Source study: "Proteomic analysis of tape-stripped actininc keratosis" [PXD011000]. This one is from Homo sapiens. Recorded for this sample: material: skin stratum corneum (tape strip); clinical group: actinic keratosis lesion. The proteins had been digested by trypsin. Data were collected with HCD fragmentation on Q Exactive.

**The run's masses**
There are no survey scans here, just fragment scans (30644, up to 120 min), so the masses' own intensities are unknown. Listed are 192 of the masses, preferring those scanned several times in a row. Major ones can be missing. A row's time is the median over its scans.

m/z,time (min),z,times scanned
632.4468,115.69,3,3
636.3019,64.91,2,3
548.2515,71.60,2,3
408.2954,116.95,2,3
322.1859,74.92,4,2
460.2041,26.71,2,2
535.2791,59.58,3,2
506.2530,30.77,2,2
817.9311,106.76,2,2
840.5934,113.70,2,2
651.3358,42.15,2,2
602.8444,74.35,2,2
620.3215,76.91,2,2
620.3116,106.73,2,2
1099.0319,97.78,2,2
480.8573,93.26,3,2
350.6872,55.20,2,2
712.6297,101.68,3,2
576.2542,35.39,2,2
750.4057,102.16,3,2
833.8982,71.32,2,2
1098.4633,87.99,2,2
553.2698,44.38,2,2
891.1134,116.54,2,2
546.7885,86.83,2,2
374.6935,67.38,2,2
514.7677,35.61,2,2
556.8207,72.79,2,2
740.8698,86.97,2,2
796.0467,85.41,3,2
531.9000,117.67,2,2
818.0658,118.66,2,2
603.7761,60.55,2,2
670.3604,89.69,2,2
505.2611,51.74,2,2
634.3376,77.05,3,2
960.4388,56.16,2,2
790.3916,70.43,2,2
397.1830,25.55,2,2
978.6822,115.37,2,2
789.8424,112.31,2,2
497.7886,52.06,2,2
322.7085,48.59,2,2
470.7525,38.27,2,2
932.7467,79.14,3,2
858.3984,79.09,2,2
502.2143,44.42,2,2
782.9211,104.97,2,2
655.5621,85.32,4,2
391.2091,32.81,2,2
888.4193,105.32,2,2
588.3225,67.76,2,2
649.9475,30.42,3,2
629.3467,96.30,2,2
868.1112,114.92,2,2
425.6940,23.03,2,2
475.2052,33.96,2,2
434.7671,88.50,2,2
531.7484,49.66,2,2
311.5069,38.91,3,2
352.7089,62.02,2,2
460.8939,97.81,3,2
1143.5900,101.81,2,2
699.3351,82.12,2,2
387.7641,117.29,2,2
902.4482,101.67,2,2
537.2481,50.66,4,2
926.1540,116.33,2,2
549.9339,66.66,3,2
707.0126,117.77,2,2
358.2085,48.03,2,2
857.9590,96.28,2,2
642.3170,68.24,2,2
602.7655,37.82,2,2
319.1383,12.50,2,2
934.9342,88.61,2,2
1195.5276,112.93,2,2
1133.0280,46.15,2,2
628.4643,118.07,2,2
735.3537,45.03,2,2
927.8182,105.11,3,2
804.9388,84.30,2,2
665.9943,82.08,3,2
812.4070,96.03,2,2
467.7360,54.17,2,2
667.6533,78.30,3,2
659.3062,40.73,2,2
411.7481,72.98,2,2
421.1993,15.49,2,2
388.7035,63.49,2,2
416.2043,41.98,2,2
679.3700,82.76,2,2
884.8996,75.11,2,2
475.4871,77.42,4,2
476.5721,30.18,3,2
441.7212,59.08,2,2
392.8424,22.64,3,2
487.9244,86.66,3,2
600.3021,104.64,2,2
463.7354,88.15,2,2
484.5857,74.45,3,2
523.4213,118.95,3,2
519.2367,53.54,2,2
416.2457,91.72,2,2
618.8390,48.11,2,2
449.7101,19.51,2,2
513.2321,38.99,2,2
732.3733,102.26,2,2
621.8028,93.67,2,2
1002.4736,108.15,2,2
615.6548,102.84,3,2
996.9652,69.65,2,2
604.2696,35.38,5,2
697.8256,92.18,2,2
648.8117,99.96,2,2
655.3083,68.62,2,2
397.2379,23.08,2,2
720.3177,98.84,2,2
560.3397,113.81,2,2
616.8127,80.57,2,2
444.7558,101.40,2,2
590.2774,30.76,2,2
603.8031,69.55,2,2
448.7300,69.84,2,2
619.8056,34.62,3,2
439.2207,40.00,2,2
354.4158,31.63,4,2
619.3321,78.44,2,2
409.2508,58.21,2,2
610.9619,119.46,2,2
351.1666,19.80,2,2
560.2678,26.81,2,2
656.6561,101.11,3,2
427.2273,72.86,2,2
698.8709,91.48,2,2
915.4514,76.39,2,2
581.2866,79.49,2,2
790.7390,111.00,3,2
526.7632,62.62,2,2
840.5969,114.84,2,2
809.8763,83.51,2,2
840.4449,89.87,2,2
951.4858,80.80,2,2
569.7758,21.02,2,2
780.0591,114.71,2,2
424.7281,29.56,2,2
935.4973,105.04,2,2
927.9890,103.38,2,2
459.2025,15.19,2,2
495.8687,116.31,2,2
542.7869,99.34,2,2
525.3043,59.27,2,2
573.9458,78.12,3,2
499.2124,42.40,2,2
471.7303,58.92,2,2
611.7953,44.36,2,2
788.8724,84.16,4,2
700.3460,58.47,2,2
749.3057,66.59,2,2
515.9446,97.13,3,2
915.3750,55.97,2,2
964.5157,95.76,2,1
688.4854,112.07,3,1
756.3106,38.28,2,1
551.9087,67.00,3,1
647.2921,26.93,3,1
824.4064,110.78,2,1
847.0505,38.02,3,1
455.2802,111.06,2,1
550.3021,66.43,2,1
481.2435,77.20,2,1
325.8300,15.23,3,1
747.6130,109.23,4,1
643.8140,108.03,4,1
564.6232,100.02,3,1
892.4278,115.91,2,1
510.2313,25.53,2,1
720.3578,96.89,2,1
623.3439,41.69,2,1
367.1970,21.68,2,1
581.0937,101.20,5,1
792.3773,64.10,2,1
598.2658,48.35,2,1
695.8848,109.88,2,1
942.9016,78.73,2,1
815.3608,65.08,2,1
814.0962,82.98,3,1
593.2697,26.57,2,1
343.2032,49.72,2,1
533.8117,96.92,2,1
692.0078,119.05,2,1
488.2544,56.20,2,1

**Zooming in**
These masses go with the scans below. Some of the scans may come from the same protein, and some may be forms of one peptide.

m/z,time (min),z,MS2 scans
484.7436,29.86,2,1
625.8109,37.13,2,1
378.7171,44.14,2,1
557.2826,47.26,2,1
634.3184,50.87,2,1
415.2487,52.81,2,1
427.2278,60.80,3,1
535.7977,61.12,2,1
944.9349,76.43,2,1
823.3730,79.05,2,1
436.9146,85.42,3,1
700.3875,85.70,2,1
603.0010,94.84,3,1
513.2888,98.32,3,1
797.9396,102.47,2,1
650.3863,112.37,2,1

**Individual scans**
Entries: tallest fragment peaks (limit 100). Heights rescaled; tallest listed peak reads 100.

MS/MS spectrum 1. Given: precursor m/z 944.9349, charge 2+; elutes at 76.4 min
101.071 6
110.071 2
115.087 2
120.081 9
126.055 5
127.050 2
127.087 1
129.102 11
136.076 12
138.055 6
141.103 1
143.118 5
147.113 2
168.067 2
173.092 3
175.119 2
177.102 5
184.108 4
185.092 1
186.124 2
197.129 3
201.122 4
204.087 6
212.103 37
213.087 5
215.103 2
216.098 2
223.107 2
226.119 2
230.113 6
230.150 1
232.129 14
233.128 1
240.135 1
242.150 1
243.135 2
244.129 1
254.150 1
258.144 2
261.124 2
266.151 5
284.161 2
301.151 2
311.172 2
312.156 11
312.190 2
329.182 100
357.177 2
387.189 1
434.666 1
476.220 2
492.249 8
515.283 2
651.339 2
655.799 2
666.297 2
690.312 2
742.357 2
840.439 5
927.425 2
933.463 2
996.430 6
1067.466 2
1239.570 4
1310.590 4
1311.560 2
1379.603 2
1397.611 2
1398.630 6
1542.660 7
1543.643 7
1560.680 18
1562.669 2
Peak assignments: y2 at 232.129, y3 at 329.182, y4 at 492.249, b2 at 244.129, b5 at 666.297, b8 at 996.430, b9 at 1067.466, b12 at 1310.590, b12^2 at 655.799, b13 at 1397.611, b14 at 1560.680, y2-NH3 at 215.103, y3-H2O at 311.172, y3-NH3 at 312.156, b2-H2O at 226.119, b13-H2O at 1379.603, b13-H2O^2 at 690.312, b14-H2O at 1542.660, b14-NH3 at 1543.643, int. AT at 173.092, int. PN-CO at 184.108, int. PN at 212.103, int. AAS at 230.113, int. YP-CO at 233.128, int. GIA at 242.150, int. YP at 261.124, imm H at 110.071, imm Y at 136.076
Candidate sequences:
- DKNNH[Carbamidomethyl]C[Carbamidomethyl]GIATAASYPNV [tentative]
- [Carbamidomethyl]-DKNNHC[Carbamidomethyl]GIATAASYPNV [speculative]
Same sequence; the site is what is uncertain.

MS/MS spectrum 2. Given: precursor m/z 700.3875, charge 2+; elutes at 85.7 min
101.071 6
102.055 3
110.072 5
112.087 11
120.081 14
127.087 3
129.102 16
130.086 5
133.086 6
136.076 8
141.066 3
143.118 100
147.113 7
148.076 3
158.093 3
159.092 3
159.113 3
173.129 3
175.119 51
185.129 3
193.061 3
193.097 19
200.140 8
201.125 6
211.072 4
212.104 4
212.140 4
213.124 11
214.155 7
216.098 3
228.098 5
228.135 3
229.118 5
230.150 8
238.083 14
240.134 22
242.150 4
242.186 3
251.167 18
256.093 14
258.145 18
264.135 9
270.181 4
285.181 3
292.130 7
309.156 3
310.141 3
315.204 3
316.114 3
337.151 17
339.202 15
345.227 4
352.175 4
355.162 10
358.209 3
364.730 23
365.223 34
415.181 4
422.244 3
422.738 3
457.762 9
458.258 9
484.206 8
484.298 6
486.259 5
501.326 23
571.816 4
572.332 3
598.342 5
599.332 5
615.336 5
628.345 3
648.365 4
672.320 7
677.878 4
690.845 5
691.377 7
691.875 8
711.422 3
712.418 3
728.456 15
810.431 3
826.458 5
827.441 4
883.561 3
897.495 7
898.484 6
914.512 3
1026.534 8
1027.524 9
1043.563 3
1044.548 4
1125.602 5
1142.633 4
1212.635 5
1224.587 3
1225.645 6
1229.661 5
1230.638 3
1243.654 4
Peak assignments: y1 at 175.119, y4 at 501.326, y6 at 728.456, y6^2 at 364.730, y7^2 at 422.244, y8 at 914.512, y8^2 at 457.762, y9 at 1043.563, y10 at 1142.633, y10^2 at 571.816, y11 at 1229.661, y11^2 at 615.336, b2 at 258.145, b4 at 486.259, b6 at 672.320, b11 at 1225.645, y1-NH3 at 158.093, y4-NH3 at 484.298, y5-NH3 at 598.342, y6-NH3 at 711.422, y7-NH3 at 826.458, y8-NH3 at 897.495, y9-NH3 at 1026.534, y10-NH3 at 1125.602, y11-NH3 at 1212.635, b2-H2O at 240.134, b3-H2O at 339.202, a1 at 143.118, a2 at 230.150, precursor-H2O^2 at 691.377, precursor-NH3^2 at 691.875, int. IN-CO at 200.140, int. VE-CO at 201.125, int. IN at 228.135, int. VE at 229.118, int. EAD at 316.114, int. VEAD at 415.181, imm E at 102.055, imm R-NH3 at 112.087
Candidate sequences:
- [Carbamidomethyl]-LSVEADINGLRR [good]

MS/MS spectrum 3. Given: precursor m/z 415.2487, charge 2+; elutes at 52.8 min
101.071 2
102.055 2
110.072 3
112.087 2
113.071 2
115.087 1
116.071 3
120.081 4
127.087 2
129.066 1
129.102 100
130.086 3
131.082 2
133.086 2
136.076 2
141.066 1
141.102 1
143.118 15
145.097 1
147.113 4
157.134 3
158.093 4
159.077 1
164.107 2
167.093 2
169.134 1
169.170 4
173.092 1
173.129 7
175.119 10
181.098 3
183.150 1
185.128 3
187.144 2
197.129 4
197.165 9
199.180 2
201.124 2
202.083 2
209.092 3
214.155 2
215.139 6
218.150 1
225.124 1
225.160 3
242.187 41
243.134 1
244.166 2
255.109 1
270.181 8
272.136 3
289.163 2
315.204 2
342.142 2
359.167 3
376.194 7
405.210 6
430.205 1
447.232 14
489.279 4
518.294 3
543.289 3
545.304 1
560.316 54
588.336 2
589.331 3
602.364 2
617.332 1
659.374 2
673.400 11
Peak assignments: y1 at 175.119, y2 at 289.163, y3 at 376.194, y4 at 447.232, y5 at 560.316, y6 at 673.400, b2 at 270.181, y1-NH3 at 158.093, y2-NH3 at 272.136, y3-NH3 at 359.167, y4-NH3 at 430.205, y5-NH3 at 543.289, a1 at 129.102, a2 at 242.187, int. AS-CO at 131.082, int. AS-H2O at 141.066, int. LA-CO at 157.134, int. AS at 159.077, int. LA at 185.128, int. SN at 202.083, imm R-NH3 at 112.087
Candidate sequences:
- [Carbamidomethyl]-VILASNR [good]

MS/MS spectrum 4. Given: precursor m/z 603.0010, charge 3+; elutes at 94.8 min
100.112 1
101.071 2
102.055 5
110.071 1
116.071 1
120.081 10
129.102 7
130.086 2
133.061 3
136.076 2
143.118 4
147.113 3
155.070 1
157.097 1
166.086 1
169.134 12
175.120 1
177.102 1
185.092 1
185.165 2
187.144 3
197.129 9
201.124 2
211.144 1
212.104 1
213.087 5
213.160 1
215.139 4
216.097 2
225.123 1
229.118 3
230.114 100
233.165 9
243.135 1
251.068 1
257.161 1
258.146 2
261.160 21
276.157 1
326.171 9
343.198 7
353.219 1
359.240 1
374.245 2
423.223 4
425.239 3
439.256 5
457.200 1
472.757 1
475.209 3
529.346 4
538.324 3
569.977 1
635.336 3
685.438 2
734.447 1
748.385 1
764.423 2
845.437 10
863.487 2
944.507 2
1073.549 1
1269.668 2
Peak assignments: y1 at 147.113, y2 at 276.157, y6 at 748.385, y7 at 845.437, y7^2 at 423.223, y8 at 944.507, y8^2 at 472.757, y9 at 1073.549, y11 at 1269.668, y11^2 at 635.336, y15^3 at 569.977, b2 at 197.129, b4 at 425.239, b5 at 538.324, b7 at 734.447, b8 at 863.487, y1-H2O at 129.102, y1-NH3 at 130.086, y2-H2O at 258.146, a2 at 169.134, int. PVE at 326.171, int. PVEL at 439.256, imm Q at 101.071, imm E at 102.055
Candidate sequences:
- VPVELPVEVPSKQEEK [firm]

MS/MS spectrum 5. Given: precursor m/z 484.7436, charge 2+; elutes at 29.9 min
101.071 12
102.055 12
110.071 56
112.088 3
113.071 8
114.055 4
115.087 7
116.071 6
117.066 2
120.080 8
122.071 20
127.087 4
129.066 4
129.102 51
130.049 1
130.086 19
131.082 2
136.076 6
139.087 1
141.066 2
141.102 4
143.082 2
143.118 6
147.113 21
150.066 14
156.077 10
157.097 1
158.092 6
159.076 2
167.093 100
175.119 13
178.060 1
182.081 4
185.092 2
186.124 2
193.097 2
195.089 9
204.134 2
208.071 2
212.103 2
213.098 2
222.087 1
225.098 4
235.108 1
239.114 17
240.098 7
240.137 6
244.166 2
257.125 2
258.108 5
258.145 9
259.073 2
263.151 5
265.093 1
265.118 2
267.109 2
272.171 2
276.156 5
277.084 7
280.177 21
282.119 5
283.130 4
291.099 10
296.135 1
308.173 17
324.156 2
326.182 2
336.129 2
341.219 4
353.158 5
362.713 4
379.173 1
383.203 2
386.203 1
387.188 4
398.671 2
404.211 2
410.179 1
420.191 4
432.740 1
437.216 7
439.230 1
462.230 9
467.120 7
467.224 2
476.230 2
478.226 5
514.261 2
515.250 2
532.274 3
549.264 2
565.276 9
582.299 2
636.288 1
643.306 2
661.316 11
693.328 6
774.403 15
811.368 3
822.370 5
Peak assignments: y1 at 147.113, y2 at 276.156, y3 at 404.211, y4 at 532.274, y5 at 661.316, y6 at 774.403, b1 at 195.089, b2 at 308.173, b3 at 437.216, b4 at 565.276, b5 at 693.328, b6 at 822.370, y1-H2O at 129.102, y1-NH3 at 130.086, y2-H2O at 258.145, y3-H2O at 386.203, y3-NH3 at 387.188, y4-H2O at 514.261, y4-NH3 at 515.250, y5-H2O at 643.306, a1 at 167.093, a2 at 280.177, precursor-NH3^2 at 476.230, int. EQ-H2O at 240.098, int. QQ at 257.125, int. EQ at 258.108, imm Q at 101.071, imm E at 102.055, imm H at 110.071
Candidate sequences:
- [Carbamidomethyl]-HLEQQEK [tentative]
- H[Carbamidomethyl]LEQQEK [tentative]
Same sequence; the site is what is uncertain.

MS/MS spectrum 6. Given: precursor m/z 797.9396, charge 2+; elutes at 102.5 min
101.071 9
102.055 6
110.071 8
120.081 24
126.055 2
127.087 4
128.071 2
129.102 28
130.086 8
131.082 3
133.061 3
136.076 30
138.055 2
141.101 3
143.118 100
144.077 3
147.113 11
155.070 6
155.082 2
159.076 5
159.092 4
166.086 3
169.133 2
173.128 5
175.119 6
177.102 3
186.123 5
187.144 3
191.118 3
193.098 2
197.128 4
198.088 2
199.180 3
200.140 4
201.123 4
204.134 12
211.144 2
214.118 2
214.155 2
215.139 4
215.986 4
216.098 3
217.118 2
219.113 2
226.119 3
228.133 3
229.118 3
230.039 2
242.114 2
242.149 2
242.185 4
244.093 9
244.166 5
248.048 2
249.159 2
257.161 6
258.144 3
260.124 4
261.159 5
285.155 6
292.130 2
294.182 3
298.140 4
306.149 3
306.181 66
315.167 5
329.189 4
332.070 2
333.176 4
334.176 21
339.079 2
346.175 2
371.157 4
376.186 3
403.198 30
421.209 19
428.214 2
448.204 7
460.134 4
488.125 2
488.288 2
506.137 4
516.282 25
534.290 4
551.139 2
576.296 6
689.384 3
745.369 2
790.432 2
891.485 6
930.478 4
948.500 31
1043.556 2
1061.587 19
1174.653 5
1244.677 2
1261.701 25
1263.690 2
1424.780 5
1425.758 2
Peak assignments: y1 at 147.113, y2 at 204.134, y3 at 333.176, y4 at 448.204, y5 at 576.296, y6 at 689.384, y7 at 790.432, y8 at 891.485, y9 at 948.500, y10 at 1061.587, y12 at 1261.701, b2 at 334.176, b3 at 421.209, b4 at 534.290, y1-H2O at 129.102, y1-NH3 at 130.086, y2-H2O at 186.123, y3-H2O at 315.167, b3-H2O at 403.198, b4-H2O at 516.282, b11-H2O at 1244.677, a1 at 143.118, a2 at 306.181, int. GT-CO at 131.082, int. GT at 159.076, int. SI-CO at 173.128, int. TL-CO at 187.144, int. TL-H2O at 197.128, int. SI at 201.123, int. TL at 215.139, int. GTT-H2O at 242.114, int. LK at 242.185, int. GTT at 260.124, imm E at 102.055, imm Y at 136.076
Candidate sequences:
- [Carbamidomethyl]-LYSILGTTLKDEGK [fair]

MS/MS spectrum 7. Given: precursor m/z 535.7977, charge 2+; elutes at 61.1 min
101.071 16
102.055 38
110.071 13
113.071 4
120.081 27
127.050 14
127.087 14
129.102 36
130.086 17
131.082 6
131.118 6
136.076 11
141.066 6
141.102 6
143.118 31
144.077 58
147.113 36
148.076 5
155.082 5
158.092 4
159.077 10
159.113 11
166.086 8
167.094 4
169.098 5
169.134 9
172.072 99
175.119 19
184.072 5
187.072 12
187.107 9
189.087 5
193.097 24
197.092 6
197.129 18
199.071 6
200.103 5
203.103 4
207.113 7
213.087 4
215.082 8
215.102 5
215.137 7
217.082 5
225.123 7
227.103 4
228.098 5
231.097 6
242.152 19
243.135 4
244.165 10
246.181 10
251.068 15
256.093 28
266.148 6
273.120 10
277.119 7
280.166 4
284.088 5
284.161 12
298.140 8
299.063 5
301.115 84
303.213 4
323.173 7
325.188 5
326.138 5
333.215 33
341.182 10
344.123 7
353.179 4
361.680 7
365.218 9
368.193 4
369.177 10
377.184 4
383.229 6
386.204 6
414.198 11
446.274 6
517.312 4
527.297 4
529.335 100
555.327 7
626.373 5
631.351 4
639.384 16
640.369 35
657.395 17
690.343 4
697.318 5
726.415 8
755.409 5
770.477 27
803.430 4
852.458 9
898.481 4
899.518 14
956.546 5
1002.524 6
Peak assignments: y1 at 147.113, y2 at 246.181, y3 at 333.215, y5 at 529.335, y6 at 657.395, y7 at 770.477, y8 at 899.518, y9 at 956.546, b2 at 172.072, b3 at 301.115, b4 at 414.198, y1-H2O at 129.102, y1-NH3 at 130.086, y6-H2O at 639.384, y6-NH3 at 640.369, a2 at 144.077, a3 at 273.120, a4 at 386.204, int. GE-CO at 159.077, int. VS-CO at 159.113, int. VS-H2O at 169.098, int. PV-CO at 169.134, int. GE at 187.072, int. VS at 187.107, int. PV at 197.129, int. EI-CO at 215.137, int. EI-H2O at 225.123, int. IQ at 242.152, int. EI at 243.135, int. PVS-H2O at 266.148, int. PVS at 284.161, int. QPV at 325.188, int. PVSV at 383.229, imm Q at 101.071, imm E at 102.055
Candidate sequences:
- [Carbamidomethyl]-GGEIQPVSVK [good]

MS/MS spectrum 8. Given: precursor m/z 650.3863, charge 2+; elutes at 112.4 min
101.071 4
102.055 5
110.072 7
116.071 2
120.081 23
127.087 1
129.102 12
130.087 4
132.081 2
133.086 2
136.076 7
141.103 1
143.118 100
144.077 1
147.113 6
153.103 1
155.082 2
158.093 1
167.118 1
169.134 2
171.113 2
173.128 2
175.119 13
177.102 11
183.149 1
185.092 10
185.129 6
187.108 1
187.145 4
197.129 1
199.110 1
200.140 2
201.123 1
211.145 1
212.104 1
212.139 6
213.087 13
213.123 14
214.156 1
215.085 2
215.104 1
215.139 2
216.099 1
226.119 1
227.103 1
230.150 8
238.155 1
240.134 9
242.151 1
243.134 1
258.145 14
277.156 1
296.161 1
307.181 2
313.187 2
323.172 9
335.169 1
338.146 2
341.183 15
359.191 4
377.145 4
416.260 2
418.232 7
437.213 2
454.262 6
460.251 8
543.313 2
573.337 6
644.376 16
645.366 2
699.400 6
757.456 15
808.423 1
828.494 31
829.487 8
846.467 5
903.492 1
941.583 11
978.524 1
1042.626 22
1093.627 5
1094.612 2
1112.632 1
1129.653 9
Peak assignments: y1 at 175.119, y4 at 460.251, y5 at 573.337, y6 at 644.376, y7 at 757.456, y8 at 828.494, y9 at 941.583, y10 at 1042.626, y11 at 1129.653, b1 at 171.113, b2 at 258.145, b3 at 359.191, b5 at 543.313, y1-NH3 at 158.093, y11-NH3 at 1112.632, b2-H2O at 240.134, b3-H2O at 341.183, b4-H2O at 454.262, a1 at 143.118, a2 at 230.150, int. IA at 185.129, int. TI-CO at 187.145, int. TI-H2O at 197.129, int. TI at 215.139, int. ALG at 242.151, imm E at 102.055
Candidate sequences:
- [Carbamidomethyl]-LSTIALALGVER [good]

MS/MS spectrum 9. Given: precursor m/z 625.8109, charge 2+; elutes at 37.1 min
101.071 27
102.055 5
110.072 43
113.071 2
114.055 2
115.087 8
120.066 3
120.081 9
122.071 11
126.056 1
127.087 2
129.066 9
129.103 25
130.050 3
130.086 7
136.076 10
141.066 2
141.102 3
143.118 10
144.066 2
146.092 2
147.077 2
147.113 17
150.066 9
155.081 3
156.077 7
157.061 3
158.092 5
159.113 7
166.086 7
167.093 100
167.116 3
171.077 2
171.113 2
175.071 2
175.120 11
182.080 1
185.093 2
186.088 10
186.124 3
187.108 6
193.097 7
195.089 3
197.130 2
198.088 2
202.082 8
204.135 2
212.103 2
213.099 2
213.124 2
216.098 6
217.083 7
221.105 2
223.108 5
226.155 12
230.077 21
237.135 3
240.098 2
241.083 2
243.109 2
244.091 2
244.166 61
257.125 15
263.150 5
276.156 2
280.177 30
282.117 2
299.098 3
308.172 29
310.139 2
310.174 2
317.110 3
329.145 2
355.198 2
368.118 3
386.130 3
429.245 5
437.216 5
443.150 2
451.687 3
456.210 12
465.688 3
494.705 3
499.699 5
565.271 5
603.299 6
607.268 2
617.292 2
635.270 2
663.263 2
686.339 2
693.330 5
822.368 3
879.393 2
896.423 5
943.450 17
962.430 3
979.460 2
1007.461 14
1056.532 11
Peak assignments: y1 at 147.113, y2 at 244.166, y4 at 429.245, y6 at 686.339, y8 at 943.450, y9 at 1056.532, b1 at 195.089, b2 at 308.172, b3 at 437.216, b4 at 565.271, b5 at 693.330, b6 at 822.368, b7 at 879.393, b8 at 1007.461, y1-H2O at 129.103, y1-NH3 at 130.086, y2-H2O at 226.155, y3-NH3 at 355.198, a1 at 167.093, a2 at 280.177, a8 at 979.460, precursor-NH3^2 at 617.292, int. GQ-CO at 158.092, int. GQ at 186.088, int. QQ at 257.125, imm Q at 101.071, imm E at 102.055, imm H at 110.072
Candidate sequences:
- [Carbamidomethyl]-HLEQQEGQPK [tentative]
- H[Carbamidomethyl]LEQQEGQPK [tentative]
Same sequence; the site is what is uncertain.

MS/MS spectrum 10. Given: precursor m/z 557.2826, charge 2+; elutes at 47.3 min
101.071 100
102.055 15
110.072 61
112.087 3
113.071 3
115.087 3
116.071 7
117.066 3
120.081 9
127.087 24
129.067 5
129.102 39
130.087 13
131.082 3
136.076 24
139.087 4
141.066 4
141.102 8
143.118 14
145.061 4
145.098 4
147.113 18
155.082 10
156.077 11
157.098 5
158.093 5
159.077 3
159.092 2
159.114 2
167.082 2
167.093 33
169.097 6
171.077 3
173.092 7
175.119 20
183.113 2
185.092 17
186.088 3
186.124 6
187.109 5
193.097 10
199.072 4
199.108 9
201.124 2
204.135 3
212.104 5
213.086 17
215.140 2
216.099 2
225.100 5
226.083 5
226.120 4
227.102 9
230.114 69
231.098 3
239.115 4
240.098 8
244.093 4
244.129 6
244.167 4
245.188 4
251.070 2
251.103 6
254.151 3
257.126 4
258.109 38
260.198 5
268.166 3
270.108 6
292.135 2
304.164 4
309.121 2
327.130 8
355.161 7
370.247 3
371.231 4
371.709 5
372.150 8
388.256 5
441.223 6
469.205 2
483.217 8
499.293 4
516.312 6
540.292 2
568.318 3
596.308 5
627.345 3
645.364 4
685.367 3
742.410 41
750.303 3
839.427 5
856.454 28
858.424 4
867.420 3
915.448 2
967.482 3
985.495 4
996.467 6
Peak assignments: y1 at 147.113, y2 at 260.198, y3 at 388.256, y4 at 516.312, y5 at 645.364, y6 at 742.410, y6^2 at 371.709, y7 at 856.454, y8 at 985.495, b1 at 129.067, b2 at 258.109, b3 at 372.150, b4 at 469.205, y1-H2O at 129.102, y1-NH3 at 130.087, y3-H2O at 370.247, y3-NH3 at 371.231, y4-NH3 at 499.293, y5-H2O at 627.345, y7-NH3 at 839.427, y8-H2O at 967.482, b2-H2O at 240.098, a1 at 101.071, a2 at 230.114, int. PE-CO at 199.108, int. NP at 212.104, int. EN-CO at 216.099, int. EN-H2O at 226.083, int. PE at 227.102, int. EN at 244.093, int. QQ at 257.126, int. PEQ at 355.161, int. PEQQ at 483.217, int. PEQQL at 596.308, imm E at 102.055
Candidate sequences:
- [Carbamidomethyl]-AENPEQQLK [fair]

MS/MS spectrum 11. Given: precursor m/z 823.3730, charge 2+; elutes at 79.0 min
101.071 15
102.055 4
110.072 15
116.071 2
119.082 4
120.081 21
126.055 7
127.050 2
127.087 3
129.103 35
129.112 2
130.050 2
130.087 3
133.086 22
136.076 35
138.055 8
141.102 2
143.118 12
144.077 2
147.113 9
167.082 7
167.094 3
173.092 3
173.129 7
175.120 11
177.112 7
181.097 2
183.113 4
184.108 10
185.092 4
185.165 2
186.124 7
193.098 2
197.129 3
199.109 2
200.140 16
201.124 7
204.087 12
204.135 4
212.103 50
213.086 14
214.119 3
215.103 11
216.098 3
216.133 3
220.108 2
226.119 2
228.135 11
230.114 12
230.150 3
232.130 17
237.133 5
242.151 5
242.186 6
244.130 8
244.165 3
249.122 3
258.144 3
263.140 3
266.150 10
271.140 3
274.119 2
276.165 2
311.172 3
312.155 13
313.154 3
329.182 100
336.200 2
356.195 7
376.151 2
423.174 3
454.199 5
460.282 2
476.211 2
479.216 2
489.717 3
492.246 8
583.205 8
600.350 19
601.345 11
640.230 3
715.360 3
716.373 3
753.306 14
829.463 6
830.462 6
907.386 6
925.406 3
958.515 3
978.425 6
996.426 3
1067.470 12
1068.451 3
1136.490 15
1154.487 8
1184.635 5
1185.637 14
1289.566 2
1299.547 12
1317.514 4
Peak assignments: y2 at 232.130, y3 at 329.182, y4 at 492.246, b3 at 423.174, b4 at 583.205, b5 at 640.230, b6 at 753.306, b9 at 996.426, b10 at 1067.470, y2-H2O at 214.119, y2-NH3 at 215.103, y3-H2O at 311.172, y3-NH3 at 312.155, b8-H2O at 907.386, b8-H2O^2 at 454.199, b9-H2O at 978.425, b9-H2O^2 at 489.717, b11-H2O at 1136.490, b12-H2O at 1299.547, a1 at 144.077, int. AAS-H2O at 212.103, int. ATA-H2O at 226.119, int. AAS at 230.114, int. GIA at 242.151, int. ATA at 244.130, imm H at 110.072, imm Y at 136.076
Candidate sequences:
- [Carbamidomethyl]-NNHC[Carbamidomethyl]GIATAASYPNV [fair]
- NNH[Carbamidomethyl]C[Carbamidomethyl]GIATAASYPNV [speculative]
Same sequence; the site is what is uncertain.

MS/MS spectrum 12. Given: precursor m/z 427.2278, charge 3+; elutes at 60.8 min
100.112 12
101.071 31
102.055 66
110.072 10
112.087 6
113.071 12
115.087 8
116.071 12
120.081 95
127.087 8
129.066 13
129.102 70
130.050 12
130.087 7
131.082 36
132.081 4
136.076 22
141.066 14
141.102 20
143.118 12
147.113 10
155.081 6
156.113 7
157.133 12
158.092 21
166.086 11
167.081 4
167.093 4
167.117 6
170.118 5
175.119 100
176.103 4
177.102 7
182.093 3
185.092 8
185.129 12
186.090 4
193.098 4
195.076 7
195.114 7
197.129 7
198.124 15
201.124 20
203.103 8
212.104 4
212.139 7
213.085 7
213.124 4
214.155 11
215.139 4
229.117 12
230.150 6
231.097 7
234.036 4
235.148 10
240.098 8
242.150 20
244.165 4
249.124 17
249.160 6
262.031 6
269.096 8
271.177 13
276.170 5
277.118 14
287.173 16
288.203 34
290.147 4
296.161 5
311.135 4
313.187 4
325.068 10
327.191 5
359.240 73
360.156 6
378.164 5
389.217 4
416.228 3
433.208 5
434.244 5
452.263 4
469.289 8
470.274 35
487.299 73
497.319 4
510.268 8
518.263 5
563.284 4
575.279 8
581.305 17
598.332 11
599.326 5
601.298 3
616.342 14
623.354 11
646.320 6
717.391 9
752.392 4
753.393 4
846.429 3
Peak assignments: y1 at 175.119, y2 at 288.203, y3 at 359.240, y4 at 487.299, y5 at 616.342, y6 at 717.391, y7 at 846.429, b2 at 287.173, b3 at 434.244, b4 at 563.284, y1-NH3 at 158.092, y2-NH3 at 271.177, y4-H2O at 469.289, y4-NH3 at 470.274, y5-H2O at 598.332, b3-H2O at 416.228, b5-H2O at 646.320, a1 at 131.082, int. AL-CO at 157.133, int. AL at 185.129, int. ET-CO at 203.103, int. ET-H2O at 213.085, int. ET at 231.097, int. FE-CO at 249.124, int. KF at 276.170, int. FE at 277.118, int. QAL at 313.187, int. FET-H2O at 360.156, int. FET at 378.164, imm Q at 101.071, imm E at 102.055, imm R-NH3 at 112.087, imm F at 120.081
Candidate sequences:
- [Carbamidomethyl]-TKFETEQALR [fair]

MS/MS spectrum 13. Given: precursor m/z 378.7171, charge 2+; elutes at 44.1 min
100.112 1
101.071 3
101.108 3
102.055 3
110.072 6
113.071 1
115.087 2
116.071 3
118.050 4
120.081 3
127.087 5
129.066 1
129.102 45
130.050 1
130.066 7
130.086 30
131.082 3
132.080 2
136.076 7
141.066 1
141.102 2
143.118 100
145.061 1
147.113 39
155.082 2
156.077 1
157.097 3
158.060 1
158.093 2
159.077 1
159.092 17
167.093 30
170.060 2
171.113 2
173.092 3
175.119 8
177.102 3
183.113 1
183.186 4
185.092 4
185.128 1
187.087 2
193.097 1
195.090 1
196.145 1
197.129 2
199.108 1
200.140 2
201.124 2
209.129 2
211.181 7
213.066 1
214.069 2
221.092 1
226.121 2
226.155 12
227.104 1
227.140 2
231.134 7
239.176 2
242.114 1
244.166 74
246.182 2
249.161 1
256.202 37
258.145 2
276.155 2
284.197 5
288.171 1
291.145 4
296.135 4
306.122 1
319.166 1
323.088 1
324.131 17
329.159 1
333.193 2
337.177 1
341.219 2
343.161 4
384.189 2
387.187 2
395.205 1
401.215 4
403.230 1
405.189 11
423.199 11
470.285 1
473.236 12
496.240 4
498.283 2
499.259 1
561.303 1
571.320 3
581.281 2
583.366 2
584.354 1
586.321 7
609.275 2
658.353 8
Peak assignments: y1 at 147.113, y2 at 244.166, y5 at 473.236, y6 at 586.321, b1 at 171.113, b2 at 284.197, b3 at 341.219, y1-H2O at 129.102, y1-NH3 at 130.086, y2-H2O at 226.155, y2-NH3 at 227.140, a1 at 143.118, a2 at 256.202, int. IGGD at 343.161, imm K at 101.108
Candidate sequences:
- [Carbamidomethyl]-IIGGDPK [good]

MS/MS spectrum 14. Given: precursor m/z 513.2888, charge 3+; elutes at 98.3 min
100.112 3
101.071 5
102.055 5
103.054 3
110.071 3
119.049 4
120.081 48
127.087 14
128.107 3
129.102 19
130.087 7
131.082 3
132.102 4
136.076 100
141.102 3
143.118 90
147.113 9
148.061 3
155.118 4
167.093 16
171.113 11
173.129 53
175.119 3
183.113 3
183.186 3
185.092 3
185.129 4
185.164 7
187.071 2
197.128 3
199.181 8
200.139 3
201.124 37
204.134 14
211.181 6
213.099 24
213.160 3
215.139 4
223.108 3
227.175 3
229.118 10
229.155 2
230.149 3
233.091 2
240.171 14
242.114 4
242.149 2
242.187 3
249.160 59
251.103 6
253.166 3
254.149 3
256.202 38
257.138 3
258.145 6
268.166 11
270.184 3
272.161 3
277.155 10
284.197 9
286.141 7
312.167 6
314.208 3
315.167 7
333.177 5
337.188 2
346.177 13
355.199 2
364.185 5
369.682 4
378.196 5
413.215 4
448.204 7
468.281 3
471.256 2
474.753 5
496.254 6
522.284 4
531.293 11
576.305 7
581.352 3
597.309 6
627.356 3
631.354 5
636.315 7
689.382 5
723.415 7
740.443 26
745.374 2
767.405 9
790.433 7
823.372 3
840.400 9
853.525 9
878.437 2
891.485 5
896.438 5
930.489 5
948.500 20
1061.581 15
Peak assignments: y1 at 147.113, y2 at 204.134, y3 at 333.177, y3^2 at 167.093, y4 at 448.204, y5 at 576.305, y6 at 689.382, y7 at 790.433, y8 at 891.485, y9 at 948.500, y9^2 at 474.753, y10 at 1061.581, y10^2 at 531.293, y12^2 at 631.354, b2 at 277.155, b3 at 364.185, y1-H2O at 129.102, y1-NH3 at 130.087, y3-H2O at 315.167, y9-H2O at 930.489, b3-H2O at 346.177, a2 at 249.160, int. LGT-H2O at 254.149, int. LGT at 272.161, int. ILG at 284.197, int. SIL at 314.208, imm E at 102.055, imm Y at 136.076
Candidate sequences:
- LYSILGTTLKDEGK [firm]

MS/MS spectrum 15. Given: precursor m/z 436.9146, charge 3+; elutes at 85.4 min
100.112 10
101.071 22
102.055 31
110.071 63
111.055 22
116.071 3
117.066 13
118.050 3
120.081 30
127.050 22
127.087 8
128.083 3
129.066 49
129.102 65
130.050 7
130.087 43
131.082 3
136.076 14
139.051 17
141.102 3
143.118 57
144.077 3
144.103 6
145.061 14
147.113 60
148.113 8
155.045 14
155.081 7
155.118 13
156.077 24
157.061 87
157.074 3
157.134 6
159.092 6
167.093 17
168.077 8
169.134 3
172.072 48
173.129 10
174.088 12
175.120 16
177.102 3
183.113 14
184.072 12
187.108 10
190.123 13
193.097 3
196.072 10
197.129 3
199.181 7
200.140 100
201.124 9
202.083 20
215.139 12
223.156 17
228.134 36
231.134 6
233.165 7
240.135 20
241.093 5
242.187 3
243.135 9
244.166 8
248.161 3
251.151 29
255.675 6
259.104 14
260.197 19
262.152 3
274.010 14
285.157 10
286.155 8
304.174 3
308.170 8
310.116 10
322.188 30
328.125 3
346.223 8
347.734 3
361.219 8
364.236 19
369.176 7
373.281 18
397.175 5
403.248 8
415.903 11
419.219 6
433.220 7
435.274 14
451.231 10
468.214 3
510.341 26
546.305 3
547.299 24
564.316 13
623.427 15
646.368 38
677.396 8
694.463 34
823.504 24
Peak assignments: y1 at 147.113, y2 at 260.197, y3 at 373.281, y4 at 510.341, y4^2 at 255.675, y5 at 623.427, y6 at 694.463, y6^2 at 347.734, y7 at 823.504, b2 at 202.083, b3 at 259.104, y1-H2O at 129.102, y1-NH3 at 130.087, y2-H2O at 242.187, y7-H2O^2 at 403.248, b2-H2O at 184.072, b3-H2O at 241.093, a2 at 174.088, int. GNL at 285.157, int. AIH at 322.188, int. IHI at 364.236, int. AIHI at 435.274, int. EAIH at 451.231, imm E at 102.055, imm H at 110.071
Candidate sequences:
- [Carbamidomethyl]-GSGNLEAIHIIK [fair]

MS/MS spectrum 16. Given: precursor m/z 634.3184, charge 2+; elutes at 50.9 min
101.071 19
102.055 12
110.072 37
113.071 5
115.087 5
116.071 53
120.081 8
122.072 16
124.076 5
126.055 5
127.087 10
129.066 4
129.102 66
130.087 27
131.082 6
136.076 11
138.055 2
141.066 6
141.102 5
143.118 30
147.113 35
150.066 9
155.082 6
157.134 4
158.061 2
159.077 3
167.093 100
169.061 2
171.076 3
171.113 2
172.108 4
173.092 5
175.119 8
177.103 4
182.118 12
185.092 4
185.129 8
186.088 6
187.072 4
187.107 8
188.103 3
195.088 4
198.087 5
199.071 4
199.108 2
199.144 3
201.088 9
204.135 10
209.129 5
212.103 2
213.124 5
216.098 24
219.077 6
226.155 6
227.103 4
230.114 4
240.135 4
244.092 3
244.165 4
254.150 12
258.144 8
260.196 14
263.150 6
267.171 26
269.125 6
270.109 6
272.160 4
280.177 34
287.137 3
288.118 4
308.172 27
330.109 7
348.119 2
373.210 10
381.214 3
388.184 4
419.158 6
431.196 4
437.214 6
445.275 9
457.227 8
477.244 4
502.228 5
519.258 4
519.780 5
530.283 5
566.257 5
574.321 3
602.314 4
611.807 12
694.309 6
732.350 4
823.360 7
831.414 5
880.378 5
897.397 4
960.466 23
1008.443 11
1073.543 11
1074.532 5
Peak assignments: y1 at 147.113, y2 at 260.196, y4 at 445.275, y5 at 574.321, y7 at 831.414, y8 at 960.466, y9 at 1073.543, b1 at 195.088, b2 at 308.172, b3 at 437.214, b4 at 566.257, b5 at 694.309, b6 at 823.360, b7 at 880.378, b8 at 1008.443, y1-H2O at 129.102, y1-NH3 at 130.087, a1 at 167.093, a2 at 280.177, imm Q at 101.071, imm E at 102.055, imm H at 110.072
Candidate sequences:
- [Carbamidomethyl]-HLEEQEGQLK [tentative]
- H[Carbamidomethyl]LEEQEGQLK [speculative]
Same sequence; the site is what is uncertain.

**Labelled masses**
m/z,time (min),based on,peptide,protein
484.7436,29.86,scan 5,[Carbamidomethyl]-HLEQQEK (site uncertain),IVL
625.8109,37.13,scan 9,[Carbamidomethyl]-HLEQQEGQPK (site uncertain),IVL
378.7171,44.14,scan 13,[Carbamidomethyl]-IIGGDPK,WDR1
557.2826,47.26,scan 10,[Carbamidomethyl]-AENPEQQLK (uncertain),"IVL, if the peptide is right"
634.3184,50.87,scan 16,[Carbamidomethyl]-HLEEQEGQLK (site uncertain),IVL
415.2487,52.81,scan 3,[Carbamidomethyl]-VILASNR,SEC61A1 (or a close relative)
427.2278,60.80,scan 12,[Carbamidomethyl]-TKFETEQALR (uncertain),"KRT17 (or a close relative), if the peptide is right"
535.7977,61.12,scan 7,[Carbamidomethyl]-GGEIQPVSVK,HSPE1
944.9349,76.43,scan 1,DKNNH[Carbamidomethyl]C[Carbamidomethyl]GIATAASYPNV (only a guess),"CTSV, if the peptide is right"
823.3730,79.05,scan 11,[Carbamidomethyl]-NNHC[Carbamidomethyl]GIATAASYPNV (uncertain),"CTSV, if the peptide is right"
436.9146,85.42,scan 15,[Carbamidomethyl]-GSGNLEAIHIIK (uncertain),"CCT2, if the peptide is right"
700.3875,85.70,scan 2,[Carbamidomethyl]-LSVEADINGLRR,KRT17 (or a close relative)
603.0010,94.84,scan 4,VPVELPVEVPSKQEEK,IVL
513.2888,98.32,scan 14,LYSILGTTLKDEGK,WDR1
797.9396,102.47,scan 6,[Carbamidomethyl]-LYSILGTTLKDEGK (uncertain),"WDR1, if the peptide is right"
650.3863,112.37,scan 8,[Carbamidomethyl]-LSTIALALGVER,PPP2R1A (or a close relative)

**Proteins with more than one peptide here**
- Scans 4, 5, 9 and 16: 4 peptides of Involucrin (IVL, P07476). These scans cover residues 47-62, 315-324, 432-441 and 502-508 of its 585 residues. Scan 10 may belong here too.
- Scans 13 and 14: 2 peptides of WD repeat-containing protein 1 (WDR1, O75083). These scans cover residues 22-28 and 471-484 of its 606 residues. Scan 6 may belong here too.